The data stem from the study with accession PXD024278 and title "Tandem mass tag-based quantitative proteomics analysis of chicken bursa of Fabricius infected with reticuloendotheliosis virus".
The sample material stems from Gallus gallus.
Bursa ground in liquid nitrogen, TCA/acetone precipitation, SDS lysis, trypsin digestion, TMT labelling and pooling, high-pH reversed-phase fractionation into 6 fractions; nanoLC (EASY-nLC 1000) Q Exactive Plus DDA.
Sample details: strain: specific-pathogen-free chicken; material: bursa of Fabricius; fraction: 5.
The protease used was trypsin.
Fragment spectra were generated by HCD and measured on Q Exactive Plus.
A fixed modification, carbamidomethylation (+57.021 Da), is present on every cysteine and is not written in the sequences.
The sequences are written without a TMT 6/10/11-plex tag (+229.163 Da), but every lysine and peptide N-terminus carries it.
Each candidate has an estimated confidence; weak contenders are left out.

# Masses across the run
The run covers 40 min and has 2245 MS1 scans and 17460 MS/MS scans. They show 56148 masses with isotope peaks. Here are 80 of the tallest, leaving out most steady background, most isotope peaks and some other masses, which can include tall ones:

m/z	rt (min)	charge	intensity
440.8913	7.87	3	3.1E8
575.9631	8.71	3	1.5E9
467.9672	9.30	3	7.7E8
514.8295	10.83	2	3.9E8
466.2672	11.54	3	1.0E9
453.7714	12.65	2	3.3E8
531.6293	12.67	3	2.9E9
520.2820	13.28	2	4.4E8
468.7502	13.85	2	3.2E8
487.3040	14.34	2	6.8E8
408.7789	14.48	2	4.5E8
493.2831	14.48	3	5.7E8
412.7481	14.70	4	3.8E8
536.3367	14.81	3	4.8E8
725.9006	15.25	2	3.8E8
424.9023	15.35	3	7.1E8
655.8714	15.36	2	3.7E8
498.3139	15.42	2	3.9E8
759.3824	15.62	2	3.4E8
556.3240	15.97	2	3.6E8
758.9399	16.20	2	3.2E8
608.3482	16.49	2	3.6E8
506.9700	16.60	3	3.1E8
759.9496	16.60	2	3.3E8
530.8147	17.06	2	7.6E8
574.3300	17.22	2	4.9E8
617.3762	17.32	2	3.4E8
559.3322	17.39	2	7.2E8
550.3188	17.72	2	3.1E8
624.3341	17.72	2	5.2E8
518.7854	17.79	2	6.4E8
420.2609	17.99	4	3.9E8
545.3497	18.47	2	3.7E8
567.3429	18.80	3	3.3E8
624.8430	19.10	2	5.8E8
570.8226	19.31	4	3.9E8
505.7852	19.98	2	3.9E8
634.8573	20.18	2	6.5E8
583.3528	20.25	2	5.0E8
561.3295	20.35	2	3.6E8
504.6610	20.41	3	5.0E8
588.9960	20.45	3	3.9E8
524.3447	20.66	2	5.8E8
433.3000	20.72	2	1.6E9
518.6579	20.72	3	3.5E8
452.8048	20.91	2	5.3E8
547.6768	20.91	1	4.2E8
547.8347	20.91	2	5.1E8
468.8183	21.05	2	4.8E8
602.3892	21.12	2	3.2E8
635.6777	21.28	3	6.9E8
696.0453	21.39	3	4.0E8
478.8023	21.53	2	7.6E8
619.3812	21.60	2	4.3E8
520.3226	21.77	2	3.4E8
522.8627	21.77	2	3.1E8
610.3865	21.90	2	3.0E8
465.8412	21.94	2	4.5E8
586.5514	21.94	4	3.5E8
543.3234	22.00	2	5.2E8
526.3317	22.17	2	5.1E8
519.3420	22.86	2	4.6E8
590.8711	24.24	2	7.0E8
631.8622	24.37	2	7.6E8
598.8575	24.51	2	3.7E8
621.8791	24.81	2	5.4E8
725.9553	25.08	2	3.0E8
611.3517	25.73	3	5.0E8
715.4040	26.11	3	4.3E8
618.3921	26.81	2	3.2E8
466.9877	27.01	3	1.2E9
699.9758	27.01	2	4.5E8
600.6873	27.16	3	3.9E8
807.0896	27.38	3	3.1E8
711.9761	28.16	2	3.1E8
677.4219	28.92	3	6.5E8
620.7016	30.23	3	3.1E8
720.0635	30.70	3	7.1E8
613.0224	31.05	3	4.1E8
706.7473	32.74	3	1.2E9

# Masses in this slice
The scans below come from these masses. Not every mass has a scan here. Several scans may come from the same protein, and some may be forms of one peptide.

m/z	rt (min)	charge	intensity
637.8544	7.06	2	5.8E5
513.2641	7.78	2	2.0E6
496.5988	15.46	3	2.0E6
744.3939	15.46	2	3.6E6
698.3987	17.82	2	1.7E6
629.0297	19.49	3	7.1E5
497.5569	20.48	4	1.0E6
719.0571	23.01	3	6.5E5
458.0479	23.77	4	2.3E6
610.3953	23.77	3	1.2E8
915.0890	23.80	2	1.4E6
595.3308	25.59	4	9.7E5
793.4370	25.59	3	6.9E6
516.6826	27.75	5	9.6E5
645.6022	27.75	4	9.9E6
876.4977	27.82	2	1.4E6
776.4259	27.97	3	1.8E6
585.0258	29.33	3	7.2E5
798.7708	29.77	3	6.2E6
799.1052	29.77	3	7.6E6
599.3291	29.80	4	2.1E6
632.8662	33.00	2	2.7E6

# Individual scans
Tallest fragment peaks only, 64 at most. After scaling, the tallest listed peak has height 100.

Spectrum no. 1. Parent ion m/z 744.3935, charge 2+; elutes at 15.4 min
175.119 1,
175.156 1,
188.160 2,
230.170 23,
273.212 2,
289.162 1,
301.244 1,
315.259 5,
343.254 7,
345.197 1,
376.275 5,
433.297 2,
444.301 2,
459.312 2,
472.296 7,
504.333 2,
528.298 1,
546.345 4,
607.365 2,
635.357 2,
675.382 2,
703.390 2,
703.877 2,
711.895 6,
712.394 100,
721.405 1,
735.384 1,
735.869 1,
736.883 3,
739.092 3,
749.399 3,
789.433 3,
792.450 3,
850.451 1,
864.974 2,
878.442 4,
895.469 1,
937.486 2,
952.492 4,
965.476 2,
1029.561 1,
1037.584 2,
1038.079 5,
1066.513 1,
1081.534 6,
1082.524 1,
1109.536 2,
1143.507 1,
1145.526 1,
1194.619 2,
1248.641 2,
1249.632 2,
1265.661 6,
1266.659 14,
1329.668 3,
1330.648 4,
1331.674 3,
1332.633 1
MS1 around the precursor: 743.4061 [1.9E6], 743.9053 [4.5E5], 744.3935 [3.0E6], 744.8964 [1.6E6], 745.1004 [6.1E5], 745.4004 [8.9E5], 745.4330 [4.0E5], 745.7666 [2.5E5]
Candidate: IEYNESM(ox)K [99%]
Interpreted peaks: 230.17 tag ion | 315.26 a1 | 343.25 b1 | 376.28 y1 | 444.30 a2 | 459.31 y2-64 | 472.30 b2 | 546.35 y3-64 | 607.37 a3 | 635.36 b3 | 675.38 y4-64 | 712.39 p-64^2 | 721.41 a4 | 735.38 p-18^2 | 749.40 b4 | 789.43 y5-64 | 850.45 a5 | 878.44 b5 | 937.49 a6 | 952.49 y6-64 | 965.48 b6 | 1081.53 y7-64 | 1145.53 y7

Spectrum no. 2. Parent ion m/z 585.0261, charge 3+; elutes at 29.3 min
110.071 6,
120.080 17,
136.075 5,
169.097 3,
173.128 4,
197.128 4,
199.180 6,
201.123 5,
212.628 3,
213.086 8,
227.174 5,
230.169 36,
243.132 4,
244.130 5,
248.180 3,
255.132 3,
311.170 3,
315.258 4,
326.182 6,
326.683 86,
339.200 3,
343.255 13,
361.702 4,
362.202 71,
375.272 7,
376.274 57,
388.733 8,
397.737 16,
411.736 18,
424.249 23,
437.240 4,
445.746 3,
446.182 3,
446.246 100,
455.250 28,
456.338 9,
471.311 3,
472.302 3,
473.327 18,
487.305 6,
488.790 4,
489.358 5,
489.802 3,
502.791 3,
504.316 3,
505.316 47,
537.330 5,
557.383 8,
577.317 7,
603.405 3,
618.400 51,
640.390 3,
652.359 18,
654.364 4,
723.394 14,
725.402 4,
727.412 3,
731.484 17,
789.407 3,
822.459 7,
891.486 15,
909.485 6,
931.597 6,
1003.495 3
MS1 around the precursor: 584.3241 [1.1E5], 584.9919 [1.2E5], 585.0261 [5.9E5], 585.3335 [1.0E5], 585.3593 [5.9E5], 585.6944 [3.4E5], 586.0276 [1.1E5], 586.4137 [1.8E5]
Candidate: GHIDAVSLLLEK [99%]
Interpreted peaks: 110.07 immonium H | 173.13 int. SL-28 | 199.18 int. LL-28 | 201.12 int. SL | 212.63 b2^2 | 227.17 int. LL | 230.17 tag ion | 243.13 int. LE | 326.68 b4^2 | 362.20 b5^2 | 376.27 y1 | 411.74 b6^2 | 424.25 b2 | 446.25 b7-18^2 | 455.25 b7^2 | 487.31 y2-18 | 502.79 b8-18^2 | 505.32 y2 | 537.33 b3 | 618.40 y3 | 652.36 b4 | 723.39 b5 | 731.48 y4 | 822.46 b6 | 891.49 b7-18 | 931.60 y6

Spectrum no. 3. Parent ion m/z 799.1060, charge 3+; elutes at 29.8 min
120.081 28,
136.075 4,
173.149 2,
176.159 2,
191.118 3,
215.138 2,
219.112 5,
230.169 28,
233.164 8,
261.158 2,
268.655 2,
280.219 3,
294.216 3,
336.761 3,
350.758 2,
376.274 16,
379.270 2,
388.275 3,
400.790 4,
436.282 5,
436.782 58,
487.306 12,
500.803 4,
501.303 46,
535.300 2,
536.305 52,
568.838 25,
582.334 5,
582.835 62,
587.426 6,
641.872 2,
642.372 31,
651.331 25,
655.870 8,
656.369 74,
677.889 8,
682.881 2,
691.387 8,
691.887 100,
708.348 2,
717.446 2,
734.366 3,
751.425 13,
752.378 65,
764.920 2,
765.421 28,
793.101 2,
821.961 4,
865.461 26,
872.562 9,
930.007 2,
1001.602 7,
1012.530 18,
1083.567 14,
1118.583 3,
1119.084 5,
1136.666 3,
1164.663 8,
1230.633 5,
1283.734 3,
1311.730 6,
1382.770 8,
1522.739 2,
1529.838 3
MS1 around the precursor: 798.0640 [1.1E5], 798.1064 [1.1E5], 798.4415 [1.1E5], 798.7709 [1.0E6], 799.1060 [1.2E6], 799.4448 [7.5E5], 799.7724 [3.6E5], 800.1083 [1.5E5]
Candidate: KIGDEYFAFITDCK selected as M+1 [99%]
Interpreted peaks: 120.08 immonium F | 136.08 immonium Y | 191.12 int. FA-28 | 215.14 int. IT | 219.11 int. FA | 230.17 tag ion | 233.16 int. FI-28 | 261.16 int. FI | 268.66 y2^2 | 294.22 b1^2 | 350.76 b2^2 | 376.27 y1 | 379.27 b3^2 | 436.78 b4^2 | 501.30 b5^2 | 536.31 y2 | 582.84 b6^2 | 587.43 b1 | 651.33 y3 | 656.37 b7^2 | 682.88 b8-18^2 | 691.89 b8^2 | 734.37 y4-18 | 752.38 y4 | 765.42 b9^2 | 821.96 b10^2 | 865.46 y5 | 872.56 b4 | 930.01 b12^2 | 1001.60 b5 | 1012.53 y6 | 1083.57 y7 | 1136.67 a6 | 1164.66 b6 | 1230.63 y8 | 1283.73 a7 | 1311.73 b7 | 1382.77 b8 | 1522.74 y10 | 1529.84 b9

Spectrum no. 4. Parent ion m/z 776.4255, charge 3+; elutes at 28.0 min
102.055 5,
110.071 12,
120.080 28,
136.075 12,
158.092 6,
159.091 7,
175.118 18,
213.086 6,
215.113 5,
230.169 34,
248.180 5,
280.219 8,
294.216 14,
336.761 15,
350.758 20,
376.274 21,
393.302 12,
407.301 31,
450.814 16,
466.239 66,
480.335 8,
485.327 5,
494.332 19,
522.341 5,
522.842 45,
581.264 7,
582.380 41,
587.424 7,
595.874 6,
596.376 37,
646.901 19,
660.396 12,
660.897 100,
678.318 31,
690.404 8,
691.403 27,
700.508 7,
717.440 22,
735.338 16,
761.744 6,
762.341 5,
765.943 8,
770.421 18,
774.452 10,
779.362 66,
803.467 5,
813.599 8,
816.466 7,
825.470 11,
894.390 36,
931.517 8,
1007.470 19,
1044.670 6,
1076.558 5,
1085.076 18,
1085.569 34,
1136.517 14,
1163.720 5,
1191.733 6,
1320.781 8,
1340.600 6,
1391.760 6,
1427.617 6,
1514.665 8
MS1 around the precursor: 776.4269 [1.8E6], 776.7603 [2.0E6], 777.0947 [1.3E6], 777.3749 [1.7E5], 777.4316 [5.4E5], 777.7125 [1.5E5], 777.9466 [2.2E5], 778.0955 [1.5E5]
Candidate: KLLSSGFEIDTPDSFGR [99%]
Interpreted peaks: 102.06 immonium E | 120.08 immonium F | 158.09 y1-17 | 175.12 y1 | 213.09 int. PD | 215.11 y2-17 | 230.17 tag ion | 294.22 b1^2 | 350.76 b2^2 | 407.30 b3^2 | 450.81 b4^2 | 466.24 y4 | 485.33 b5-18^2 | 494.33 b5^2 | 522.84 b6^2 | 581.26 y5 | 587.42 b1 | 596.38 b7^2 | 660.90 b8^2 | 678.32 y6 | 700.51 b2 | 717.44 b9^2 | 762.34 y7-17 | 765.94 b10-18^2 | 770.42 p-18^3 | 779.36 y7 | 813.60 b3 | 816.47 b11-18^2 | 825.47 b11^2 | 894.39 y8 | 931.52 b13^2 | 1007.47 y9 | 1044.67 b6 | 1136.52 y10 | 1191.73 b7 | 1320.78 b8 | 1340.60 y12 | 1427.62 y13 | 1514.67 y14

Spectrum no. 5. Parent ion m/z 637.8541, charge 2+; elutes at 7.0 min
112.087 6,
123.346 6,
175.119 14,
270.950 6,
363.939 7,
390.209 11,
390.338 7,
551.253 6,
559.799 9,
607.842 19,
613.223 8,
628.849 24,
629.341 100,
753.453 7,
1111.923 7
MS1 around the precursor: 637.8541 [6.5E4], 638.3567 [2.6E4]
Candidate: no reliable match

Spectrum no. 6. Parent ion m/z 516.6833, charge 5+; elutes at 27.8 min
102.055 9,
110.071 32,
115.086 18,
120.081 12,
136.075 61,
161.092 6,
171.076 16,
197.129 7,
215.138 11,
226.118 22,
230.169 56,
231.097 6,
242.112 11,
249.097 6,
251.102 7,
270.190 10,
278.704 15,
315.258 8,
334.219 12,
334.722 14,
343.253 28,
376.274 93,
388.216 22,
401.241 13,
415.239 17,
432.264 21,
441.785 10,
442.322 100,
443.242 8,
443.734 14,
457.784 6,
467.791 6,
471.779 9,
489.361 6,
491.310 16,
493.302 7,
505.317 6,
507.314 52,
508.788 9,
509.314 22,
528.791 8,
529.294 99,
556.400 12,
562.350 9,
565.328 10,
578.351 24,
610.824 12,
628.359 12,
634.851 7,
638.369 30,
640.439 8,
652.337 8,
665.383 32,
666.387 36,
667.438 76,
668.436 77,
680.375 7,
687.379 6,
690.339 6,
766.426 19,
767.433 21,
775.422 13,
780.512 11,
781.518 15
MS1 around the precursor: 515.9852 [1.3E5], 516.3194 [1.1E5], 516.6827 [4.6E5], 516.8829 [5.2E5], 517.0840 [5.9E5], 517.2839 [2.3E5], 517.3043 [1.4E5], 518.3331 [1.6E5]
Candidate: RPASSTIDYTELLQHFDK [99%]
Interpreted peaks: 102.06 immonium E | 110.07 immonium H | 120.08 immonium F | 136.08 immonium Y | 230.17 tag ion | 376.27 y1 | 388.22 y4^2 | 415.24 b6^2 | 443.24 y5-18^2 | 443.73 y5-17^2 | 471.78 b7^2 | 508.79 y6^2 | 529.29 b8^2 | 565.33 y7^2 | 610.82 b9^2 | 638.37 y3 | 652.34 b10-18^2 | 680.38 y9^2 | 775.42 y4
Probable second peptide in the scan: IVPQITSAMK/3 at m/z 515.99, with 442.32 b2 | 507.31 y2 | 578.35 y3 | 665.38 y4 | 766.43 y5 | 780.51 b5

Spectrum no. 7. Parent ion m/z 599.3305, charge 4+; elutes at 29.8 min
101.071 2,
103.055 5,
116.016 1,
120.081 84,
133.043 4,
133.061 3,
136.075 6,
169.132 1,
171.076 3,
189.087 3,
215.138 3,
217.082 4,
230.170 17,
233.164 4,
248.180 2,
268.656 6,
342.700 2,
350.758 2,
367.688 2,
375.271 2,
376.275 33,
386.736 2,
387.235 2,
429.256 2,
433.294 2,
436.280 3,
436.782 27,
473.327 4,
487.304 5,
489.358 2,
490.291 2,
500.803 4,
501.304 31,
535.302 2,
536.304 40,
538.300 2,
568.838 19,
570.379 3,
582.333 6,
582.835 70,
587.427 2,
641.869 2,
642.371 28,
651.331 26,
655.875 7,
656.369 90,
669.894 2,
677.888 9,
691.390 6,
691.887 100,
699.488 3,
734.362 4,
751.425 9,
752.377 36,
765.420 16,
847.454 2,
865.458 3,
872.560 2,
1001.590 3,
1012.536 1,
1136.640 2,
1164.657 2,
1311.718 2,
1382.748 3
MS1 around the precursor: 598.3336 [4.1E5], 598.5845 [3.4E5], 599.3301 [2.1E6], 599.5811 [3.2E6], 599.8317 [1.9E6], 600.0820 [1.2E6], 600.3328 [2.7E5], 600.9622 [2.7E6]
Candidate: KIGDEYFAFITDCK [99%]
Interpreted peaks: 120.08 immonium F | 133.04 immonium C(cam) | 136.08 immonium Y | 189.09 int. TD-28 | 215.14 int. IT | 217.08 int. TD | 230.17 tag ion | 268.66 y2^2 | 350.76 b2^2 | 367.69 y4-18^2 | 376.28 y1 | 436.78 b4^2 | 501.30 b5^2 | 536.30 y2 | 582.84 b6^2 | 587.43 b1 | 651.33 y3 | 656.37 b7^2 | 691.89 b8^2 | 734.36 y4-18 | 752.38 y4 | 765.42 b9^2 | 847.45 y5-18 | 865.46 y5 | 872.56 b4 | 1012.54 y6 | 1164.66 b6

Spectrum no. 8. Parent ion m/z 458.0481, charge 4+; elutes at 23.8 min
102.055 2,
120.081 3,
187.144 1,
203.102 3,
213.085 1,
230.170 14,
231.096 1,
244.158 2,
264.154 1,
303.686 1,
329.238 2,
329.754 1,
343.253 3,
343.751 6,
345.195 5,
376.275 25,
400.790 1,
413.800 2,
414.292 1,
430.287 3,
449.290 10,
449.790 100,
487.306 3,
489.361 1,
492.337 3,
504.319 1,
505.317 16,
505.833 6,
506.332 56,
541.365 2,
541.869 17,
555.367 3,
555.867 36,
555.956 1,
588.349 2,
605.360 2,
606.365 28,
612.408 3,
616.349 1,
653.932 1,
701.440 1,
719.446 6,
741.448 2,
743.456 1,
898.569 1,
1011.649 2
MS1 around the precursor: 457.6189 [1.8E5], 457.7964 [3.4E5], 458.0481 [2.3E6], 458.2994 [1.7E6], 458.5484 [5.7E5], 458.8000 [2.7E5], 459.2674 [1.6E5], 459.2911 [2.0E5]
Candidate: VKPDLVITEK [99%]
Interpreted peaks: 102.06 immonium E | 203.10 int. TE-28 | 213.09 int. PD | 230.17 tag ion | 231.10 int. TE | 244.16 y2-18^2 | 303.69 y3^2 | 329.24 b1 | 343.75 b2^2 | 376.28 y1 | 449.79 b4^2 | 487.31 y2-18 | 505.32 y2 | 506.33 b5^2 | 555.87 b6^2 | 588.35 y3-18 | 606.37 y3 | 612.41 b7^2 | 653.93 b8-18^2 | 701.44 y4-18 | 719.45 y4 | 898.57 b4 | 1011.65 b5

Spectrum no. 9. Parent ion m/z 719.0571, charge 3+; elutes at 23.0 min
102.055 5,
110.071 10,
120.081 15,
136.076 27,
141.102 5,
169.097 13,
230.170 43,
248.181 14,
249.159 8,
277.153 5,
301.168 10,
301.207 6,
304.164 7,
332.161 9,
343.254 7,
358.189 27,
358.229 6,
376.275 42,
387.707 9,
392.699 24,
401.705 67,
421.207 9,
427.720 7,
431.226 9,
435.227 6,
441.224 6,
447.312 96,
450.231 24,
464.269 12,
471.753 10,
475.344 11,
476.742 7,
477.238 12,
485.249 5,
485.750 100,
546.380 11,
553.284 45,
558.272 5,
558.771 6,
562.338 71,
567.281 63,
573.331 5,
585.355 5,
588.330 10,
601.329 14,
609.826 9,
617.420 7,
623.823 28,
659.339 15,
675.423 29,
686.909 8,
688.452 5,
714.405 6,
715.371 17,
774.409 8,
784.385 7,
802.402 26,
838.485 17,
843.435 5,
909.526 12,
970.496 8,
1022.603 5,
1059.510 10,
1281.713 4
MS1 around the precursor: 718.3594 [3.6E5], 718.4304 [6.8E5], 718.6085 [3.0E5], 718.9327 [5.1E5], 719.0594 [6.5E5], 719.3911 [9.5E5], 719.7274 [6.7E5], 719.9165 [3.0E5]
Candidate: AYHNSPAYLAYIN(deam)AK [99%]
Interpreted peaks: 110.07 immonium H | 136.08 immonium Y | 141.10 int. PA-28 | 169.10 int. PA | 230.17 tag ion | 249.16 int. YL-28 | 277.15 int. YL | 301.17 b3^2 | 301.21 b1 | 332.16 int. PAY | 358.19 b4^2 | 376.28 y1 | 392.70 b5-18^2 | 401.71 b5^2 | 441.22 b6-18^2 | 447.31 y2 | 450.23 b6^2 | 464.27 b2 | 476.74 b7-18^2 | 477.24 b7-17^2 | 485.75 b7^2 | 558.27 b8-18^2 | 558.77 b8-17^2 | 562.34 y3 | 567.28 b8^2 | 573.33 a3 | 601.33 b3 | 623.82 b9^2 | 659.34 b10^2 | 675.42 y4 | 715.37 b4 | 774.41 a5 | 784.39 b5-18 | 802.40 b5 | 838.49 y5 | 909.53 y6 | 970.50 b7 | 1022.60 y7

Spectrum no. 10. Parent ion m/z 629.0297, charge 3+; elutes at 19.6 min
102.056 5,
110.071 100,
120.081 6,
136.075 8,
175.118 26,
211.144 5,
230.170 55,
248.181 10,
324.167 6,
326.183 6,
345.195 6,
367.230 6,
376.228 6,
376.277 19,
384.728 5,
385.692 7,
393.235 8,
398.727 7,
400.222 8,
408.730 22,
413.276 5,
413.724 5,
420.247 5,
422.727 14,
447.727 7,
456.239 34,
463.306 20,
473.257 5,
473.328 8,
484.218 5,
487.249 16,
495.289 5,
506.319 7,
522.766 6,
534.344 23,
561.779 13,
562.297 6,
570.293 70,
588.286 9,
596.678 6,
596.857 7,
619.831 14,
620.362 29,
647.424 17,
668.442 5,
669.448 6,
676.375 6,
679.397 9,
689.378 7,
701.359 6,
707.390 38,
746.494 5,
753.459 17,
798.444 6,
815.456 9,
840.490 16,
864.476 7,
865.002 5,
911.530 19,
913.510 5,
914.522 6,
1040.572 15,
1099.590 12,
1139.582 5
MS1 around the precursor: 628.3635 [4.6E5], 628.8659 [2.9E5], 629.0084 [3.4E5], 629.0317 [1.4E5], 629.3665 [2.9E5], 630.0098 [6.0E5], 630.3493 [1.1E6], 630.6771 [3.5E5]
Candidate: RICHDLDVLASK [99%]
Interpreted peaks: 110.07 immonium H | 230.17 tag ion | 376.28 y1 | 398.73 b4^2 | 447.73 b5-17^2 | 456.24 b5^2 | 463.31 y2 | 534.34 y3 | 561.78 b7-17^2 | 570.29 b7^2 | 619.83 b8^2 | 647.42 y4 | 676.38 b9^2 | 746.49 y5 | 1139.58 b7

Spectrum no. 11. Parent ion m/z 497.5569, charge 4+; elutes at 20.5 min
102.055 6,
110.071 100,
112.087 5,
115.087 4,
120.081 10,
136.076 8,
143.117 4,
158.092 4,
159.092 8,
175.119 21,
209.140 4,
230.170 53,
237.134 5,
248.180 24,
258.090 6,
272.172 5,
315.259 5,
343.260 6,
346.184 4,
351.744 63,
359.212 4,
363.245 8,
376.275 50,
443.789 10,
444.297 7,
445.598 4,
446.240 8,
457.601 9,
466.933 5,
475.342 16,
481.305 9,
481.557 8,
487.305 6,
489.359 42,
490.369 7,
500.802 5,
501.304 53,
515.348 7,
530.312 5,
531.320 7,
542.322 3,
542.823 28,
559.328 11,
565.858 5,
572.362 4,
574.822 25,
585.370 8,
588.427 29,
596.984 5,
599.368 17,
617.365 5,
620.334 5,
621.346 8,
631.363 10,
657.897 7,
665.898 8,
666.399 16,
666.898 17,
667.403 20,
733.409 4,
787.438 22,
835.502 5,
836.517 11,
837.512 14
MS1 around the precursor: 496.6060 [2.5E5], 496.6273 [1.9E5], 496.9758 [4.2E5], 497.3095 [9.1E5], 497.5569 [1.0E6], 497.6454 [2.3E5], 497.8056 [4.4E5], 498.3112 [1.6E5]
Candidate: KALDDM(ox)IHVLK selected as M+1 [99%]
Interpreted peaks: 110.07 immonium H | 230.17 tag ion | 363.25 y4^2 | 376.28 y1 | 443.79 b4^2 | 466.93 b8^3 | 481.31 p-64^4 | 481.56 p-64^4 M+1 | 489.36 y2 | 501.30 b5^2 | 574.82 b6^2 | 588.43 y3 | 631.36 b7^2

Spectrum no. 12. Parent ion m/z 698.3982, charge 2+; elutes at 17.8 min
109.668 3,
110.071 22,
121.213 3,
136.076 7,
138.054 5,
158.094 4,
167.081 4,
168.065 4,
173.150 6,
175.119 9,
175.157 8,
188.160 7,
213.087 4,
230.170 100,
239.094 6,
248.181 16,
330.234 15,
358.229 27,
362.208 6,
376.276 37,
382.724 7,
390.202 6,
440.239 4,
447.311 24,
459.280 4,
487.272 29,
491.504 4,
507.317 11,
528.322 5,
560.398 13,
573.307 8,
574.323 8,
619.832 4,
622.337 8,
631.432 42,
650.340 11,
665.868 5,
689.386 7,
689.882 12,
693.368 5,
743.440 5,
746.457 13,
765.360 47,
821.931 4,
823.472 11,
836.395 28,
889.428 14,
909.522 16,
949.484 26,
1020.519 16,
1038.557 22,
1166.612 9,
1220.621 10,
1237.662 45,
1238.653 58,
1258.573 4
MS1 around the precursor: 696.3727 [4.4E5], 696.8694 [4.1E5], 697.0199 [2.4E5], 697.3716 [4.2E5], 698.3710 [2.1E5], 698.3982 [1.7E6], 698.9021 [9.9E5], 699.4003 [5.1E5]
Candidate: QEYDALAK [99%]
Interpreted peaks: 136.08 immonium Y | 230.17 tag ion | 330.23 a1 | 358.23 b1 | 376.28 y1 | 447.31 y2 | 459.28 a2 | 487.27 b2 | 560.40 y3 | 622.34 a3 | 631.43 y4 | 650.34 b3 | 689.39 p-18^2 | 689.88 p-17^2 | 746.46 y5 | 765.36 b4 | 836.40 b5 | 909.52 y6 | 949.48 b6 | 1020.52 b7 | 1038.56 y7

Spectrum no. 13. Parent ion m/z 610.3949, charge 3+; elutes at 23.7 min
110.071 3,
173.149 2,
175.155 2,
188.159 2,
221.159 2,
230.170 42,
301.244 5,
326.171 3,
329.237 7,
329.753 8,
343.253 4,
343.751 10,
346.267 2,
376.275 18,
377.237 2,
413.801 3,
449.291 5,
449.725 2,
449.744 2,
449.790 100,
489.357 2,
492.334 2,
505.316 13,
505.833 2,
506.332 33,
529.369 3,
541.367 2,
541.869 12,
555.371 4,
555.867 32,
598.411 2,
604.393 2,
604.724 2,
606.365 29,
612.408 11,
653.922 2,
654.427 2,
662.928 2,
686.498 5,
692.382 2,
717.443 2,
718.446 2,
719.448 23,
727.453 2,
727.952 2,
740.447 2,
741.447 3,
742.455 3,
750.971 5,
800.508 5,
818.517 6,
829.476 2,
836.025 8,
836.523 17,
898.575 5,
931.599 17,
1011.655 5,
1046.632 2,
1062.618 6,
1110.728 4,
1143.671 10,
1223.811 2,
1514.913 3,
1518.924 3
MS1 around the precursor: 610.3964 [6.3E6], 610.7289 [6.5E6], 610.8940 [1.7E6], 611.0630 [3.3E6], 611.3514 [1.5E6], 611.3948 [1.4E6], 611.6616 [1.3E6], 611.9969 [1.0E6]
The same neutral mass as scan 8, in a different charge state and at about the same time. Recurring here: scan 8's b5, b5^2, b6^2, b7^2, y1, y2, y3 and y4.
Candidate: VKPDLVITEK [99%]
Interpreted peaks: 230.17 tag ion | 301.24 a1 | 326.17 int. PDL | 329.24 b1 | 343.75 b2^2 | 376.28 y1 | 449.79 b4^2 | 505.32 y2 | 506.33 b5^2 | 555.87 b6^2 | 604.39 p-18^3 | 604.72 p-17^3 | 606.37 y3 | 612.41 b7^2 | 653.92 b8-18^2 | 654.43 b8-18^2 M+1 | 662.93 b8^2 | 686.50 b2 | 718.45 b9-18^2 | 719.45 y4 | 727.45 b9^2 | 727.95 b9^2 M+1 | 742.46 y9-17^2 | 750.97 y9^2 | 800.51 y5-18 | 818.52 y5 | 898.58 b4 | 931.60 y6 | 1011.66 b5 | 1046.63 y7 | 1110.73 b6 | 1143.67 y8 | 1223.81 b7

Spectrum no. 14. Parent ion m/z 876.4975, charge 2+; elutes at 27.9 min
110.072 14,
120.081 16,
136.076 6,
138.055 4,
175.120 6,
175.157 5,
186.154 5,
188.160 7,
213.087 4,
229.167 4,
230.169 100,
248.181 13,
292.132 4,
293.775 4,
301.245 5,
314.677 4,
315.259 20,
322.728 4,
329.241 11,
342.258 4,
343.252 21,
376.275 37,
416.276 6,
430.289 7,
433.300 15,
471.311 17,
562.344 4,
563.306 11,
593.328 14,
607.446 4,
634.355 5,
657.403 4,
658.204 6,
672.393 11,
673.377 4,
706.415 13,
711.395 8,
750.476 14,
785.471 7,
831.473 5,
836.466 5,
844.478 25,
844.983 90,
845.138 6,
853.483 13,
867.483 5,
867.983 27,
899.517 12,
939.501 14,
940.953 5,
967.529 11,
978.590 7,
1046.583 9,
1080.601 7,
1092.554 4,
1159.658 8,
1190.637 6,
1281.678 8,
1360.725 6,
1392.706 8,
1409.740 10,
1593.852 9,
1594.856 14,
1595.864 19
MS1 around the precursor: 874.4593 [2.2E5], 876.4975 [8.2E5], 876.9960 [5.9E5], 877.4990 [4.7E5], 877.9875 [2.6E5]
Candidate: IQSNINFLCGK [99%]
Interpreted peaks: 120.08 immonium F | 230.17 tag ion | 315.26 a1 | 343.25 b1 | 376.28 y1 | 416.28 y2-17 | 433.30 y2 | 471.31 b2 | 593.33 y3 | 672.39 b4 | 706.42 y4 | 785.47 b5 | 836.47 y5-17 | 853.48 y5 | 867.48 p-18^2 | 867.98 p-17^2 | 899.52 b6 | 967.53 y6 | 1046.58 b7 | 1080.60 y7 | 1159.66 b8 | 1281.68 y9 | 1392.71 y10-17 | 1409.74 y10

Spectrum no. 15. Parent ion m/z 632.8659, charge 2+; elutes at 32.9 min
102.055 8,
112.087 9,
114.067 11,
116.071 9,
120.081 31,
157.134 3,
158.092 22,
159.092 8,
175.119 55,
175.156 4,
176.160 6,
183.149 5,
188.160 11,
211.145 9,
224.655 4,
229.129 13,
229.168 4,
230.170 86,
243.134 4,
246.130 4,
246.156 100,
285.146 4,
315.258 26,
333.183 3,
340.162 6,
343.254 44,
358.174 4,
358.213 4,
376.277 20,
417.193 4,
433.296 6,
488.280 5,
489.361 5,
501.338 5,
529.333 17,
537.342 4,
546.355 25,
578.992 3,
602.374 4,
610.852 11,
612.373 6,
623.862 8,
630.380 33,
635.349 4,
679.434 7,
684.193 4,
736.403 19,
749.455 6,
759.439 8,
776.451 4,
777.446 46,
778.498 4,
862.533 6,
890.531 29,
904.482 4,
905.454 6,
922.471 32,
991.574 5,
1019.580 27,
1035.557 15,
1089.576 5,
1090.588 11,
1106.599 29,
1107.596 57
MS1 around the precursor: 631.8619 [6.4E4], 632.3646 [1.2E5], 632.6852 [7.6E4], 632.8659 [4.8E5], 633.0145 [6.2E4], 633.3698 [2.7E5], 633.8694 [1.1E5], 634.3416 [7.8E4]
Candidate: LWTFLEAR [99%]
Interpreted peaks: 102.06 immonium E | 112.09 immonium R-17 | 120.08 immonium F | 158.09 y1-17 | 159.09 immonium W | 175.12 y1 | 229.13 y2-17 | 230.17 tag ion | 243.13 int. LE | 246.16 y2 | 315.26 a1 | 343.25 b1 | 358.17 y3-17 | 488.28 y4 | 501.34 a2 | 529.33 b2 | 612.37 b3-18 | 623.86 p-18^2 | 630.38 b3 | 635.35 y5 | 736.40 y6 | 749.46 a4 | 759.44 b4-18 | 777.45 b4 | 862.53 a5 | 890.53 b5 | 905.45 y7-17 | 922.47 y7 | 991.57 a6 | 1019.58 b6

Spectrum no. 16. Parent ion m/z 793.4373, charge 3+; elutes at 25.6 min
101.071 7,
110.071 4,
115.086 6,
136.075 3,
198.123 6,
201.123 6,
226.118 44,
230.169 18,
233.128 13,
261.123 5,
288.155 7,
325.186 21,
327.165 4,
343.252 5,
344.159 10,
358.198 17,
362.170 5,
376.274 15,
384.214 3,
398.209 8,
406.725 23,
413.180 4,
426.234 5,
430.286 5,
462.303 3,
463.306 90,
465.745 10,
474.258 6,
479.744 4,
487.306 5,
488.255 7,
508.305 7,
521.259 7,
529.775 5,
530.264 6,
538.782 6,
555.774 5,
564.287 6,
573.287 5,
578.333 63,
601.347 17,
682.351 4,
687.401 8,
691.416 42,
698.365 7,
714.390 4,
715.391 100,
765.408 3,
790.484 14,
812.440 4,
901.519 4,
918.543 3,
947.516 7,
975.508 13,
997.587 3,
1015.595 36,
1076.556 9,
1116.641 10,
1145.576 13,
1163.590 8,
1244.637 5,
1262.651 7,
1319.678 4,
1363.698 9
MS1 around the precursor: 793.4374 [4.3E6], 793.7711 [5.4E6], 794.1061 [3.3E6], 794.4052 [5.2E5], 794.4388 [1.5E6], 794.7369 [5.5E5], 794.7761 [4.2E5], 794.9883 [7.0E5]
Candidate: LSGNNPYTSVTPQVIN(deam)SK [99%]
Interpreted peaks: 101.07 immonium Q | 136.08 immonium Y | 198.12 int. PQ-28 | 201.12 int. VT | 226.12 int. PQ | 230.17 tag ion | 233.13 int. PY-28 | 261.12 int. PY | 288.16 int. TSV | 325.19 int. PQV | 327.17 int. TPQ | 343.25 b1 | 344.16 int. PYT-18 | 362.17 int. PYT | 376.27 y1 | 426.23 int. VTPQ | 430.29 b2 | 463.31 y2 | 487.31 b3 | 508.31 y7^2 | 578.33 y3 | 601.35 b4 | 687.40 a5 | 691.42 y4 | 698.37 b5-17 | 715.39 b5 | 790.48 y5 | 812.44 b6 | 901.52 y6-17 | 918.54 y6 | 947.52 a7 | 975.51 b7 | 997.59 y7-18 | 1015.60 y7 | 1076.56 b8 | 1116.64 y8 | 1145.58 b9-18 | 1163.59 b9 | 1244.64 b10-18 | 1262.65 b10 | 1363.70 b11

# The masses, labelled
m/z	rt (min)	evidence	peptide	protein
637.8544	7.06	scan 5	unassigned	-
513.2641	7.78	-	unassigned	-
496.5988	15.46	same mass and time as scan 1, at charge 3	IEYNESM(ox)K	SWI/SNF-related matrix-associated actin-dependent regulator of chromatin subfamily E member 1 (Q5ZLP0)
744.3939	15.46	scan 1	IEYNESM(ox)K	SWI/SNF-related matrix-associated actin-dependent regulator of chromatin subfamily E member 1 (Q5ZLP0)
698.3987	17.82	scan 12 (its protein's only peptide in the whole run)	QEYDALAK	THOC7 (rests on one peptide)
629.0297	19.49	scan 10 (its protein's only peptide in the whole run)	RICHDLDVLASK	PCCB (rests on one peptide)
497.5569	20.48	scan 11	KALDDM(ox)IHVLK selected as M+1	CCT3
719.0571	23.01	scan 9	AYHNSPAYLAYIN(deam)AK	SWI/SNF-related matrix-associated actin-dependent regulator of chromatin subfamily E member 1 (Q5ZLP0)
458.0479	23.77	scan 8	VKPDLVITEK	CCT3
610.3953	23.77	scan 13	VKPDLVITEK	CCT3
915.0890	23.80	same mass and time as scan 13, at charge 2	VKPDLVITEK	CCT3
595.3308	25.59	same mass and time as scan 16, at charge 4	LSGNNPYTSVTPQVIN(deam)SK	ACTN4
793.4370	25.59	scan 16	LSGNNPYTSVTPQVIN(deam)SK	ACTN4
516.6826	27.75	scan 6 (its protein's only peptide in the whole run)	RPASSTIDYTELLQHFDK	VAC14 (rests on one peptide)
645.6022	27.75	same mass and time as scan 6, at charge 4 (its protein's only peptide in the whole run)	RPASSTIDYTELLQHFDK	VAC14 (rests on one peptide)
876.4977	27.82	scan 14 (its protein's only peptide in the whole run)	IQSNINFLCGK	IGF2R (rests on one peptide)
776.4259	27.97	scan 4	KLLSSGFEIDTPDSFGR	ANKRD44
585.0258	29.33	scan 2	GHIDAVSLLLEK	ANKRD44
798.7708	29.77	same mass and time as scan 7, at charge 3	KIGDEYFAFITDCK	CCT3
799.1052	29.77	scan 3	KIGDEYFAFITDCK selected as M+1	CCT3
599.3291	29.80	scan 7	KIGDEYFAFITDCK	CCT3
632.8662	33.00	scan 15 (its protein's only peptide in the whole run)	LWTFLEAR	SETD3 (rests on one peptide)

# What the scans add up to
- Scans 1 and 9: 2 peptides of SWI/SNF-related matrix-associated actin-dependent regulator of chromatin subfamily E member 1 (RCJMB04_5f21, Q5ZLP0). These scans cover residues 124-146 of its 412 residues.
- Scans 2 and 4: 2 peptides of Serine/threonine-protein phosphatase 6 regulatory ankyrin repeat subunit B (ANKRD44, Q5F478). These scans cover residues 390-406 and 678-689 of its 990 residues.
- Scans 3, 7, 8, 11 and 13: 3 peptides of T-complex protein 1 subunit gamma (CCT3, A0A8V1ACX6). These scans cover residues 128-138, 285-294 and 354-367 of its 576 residues.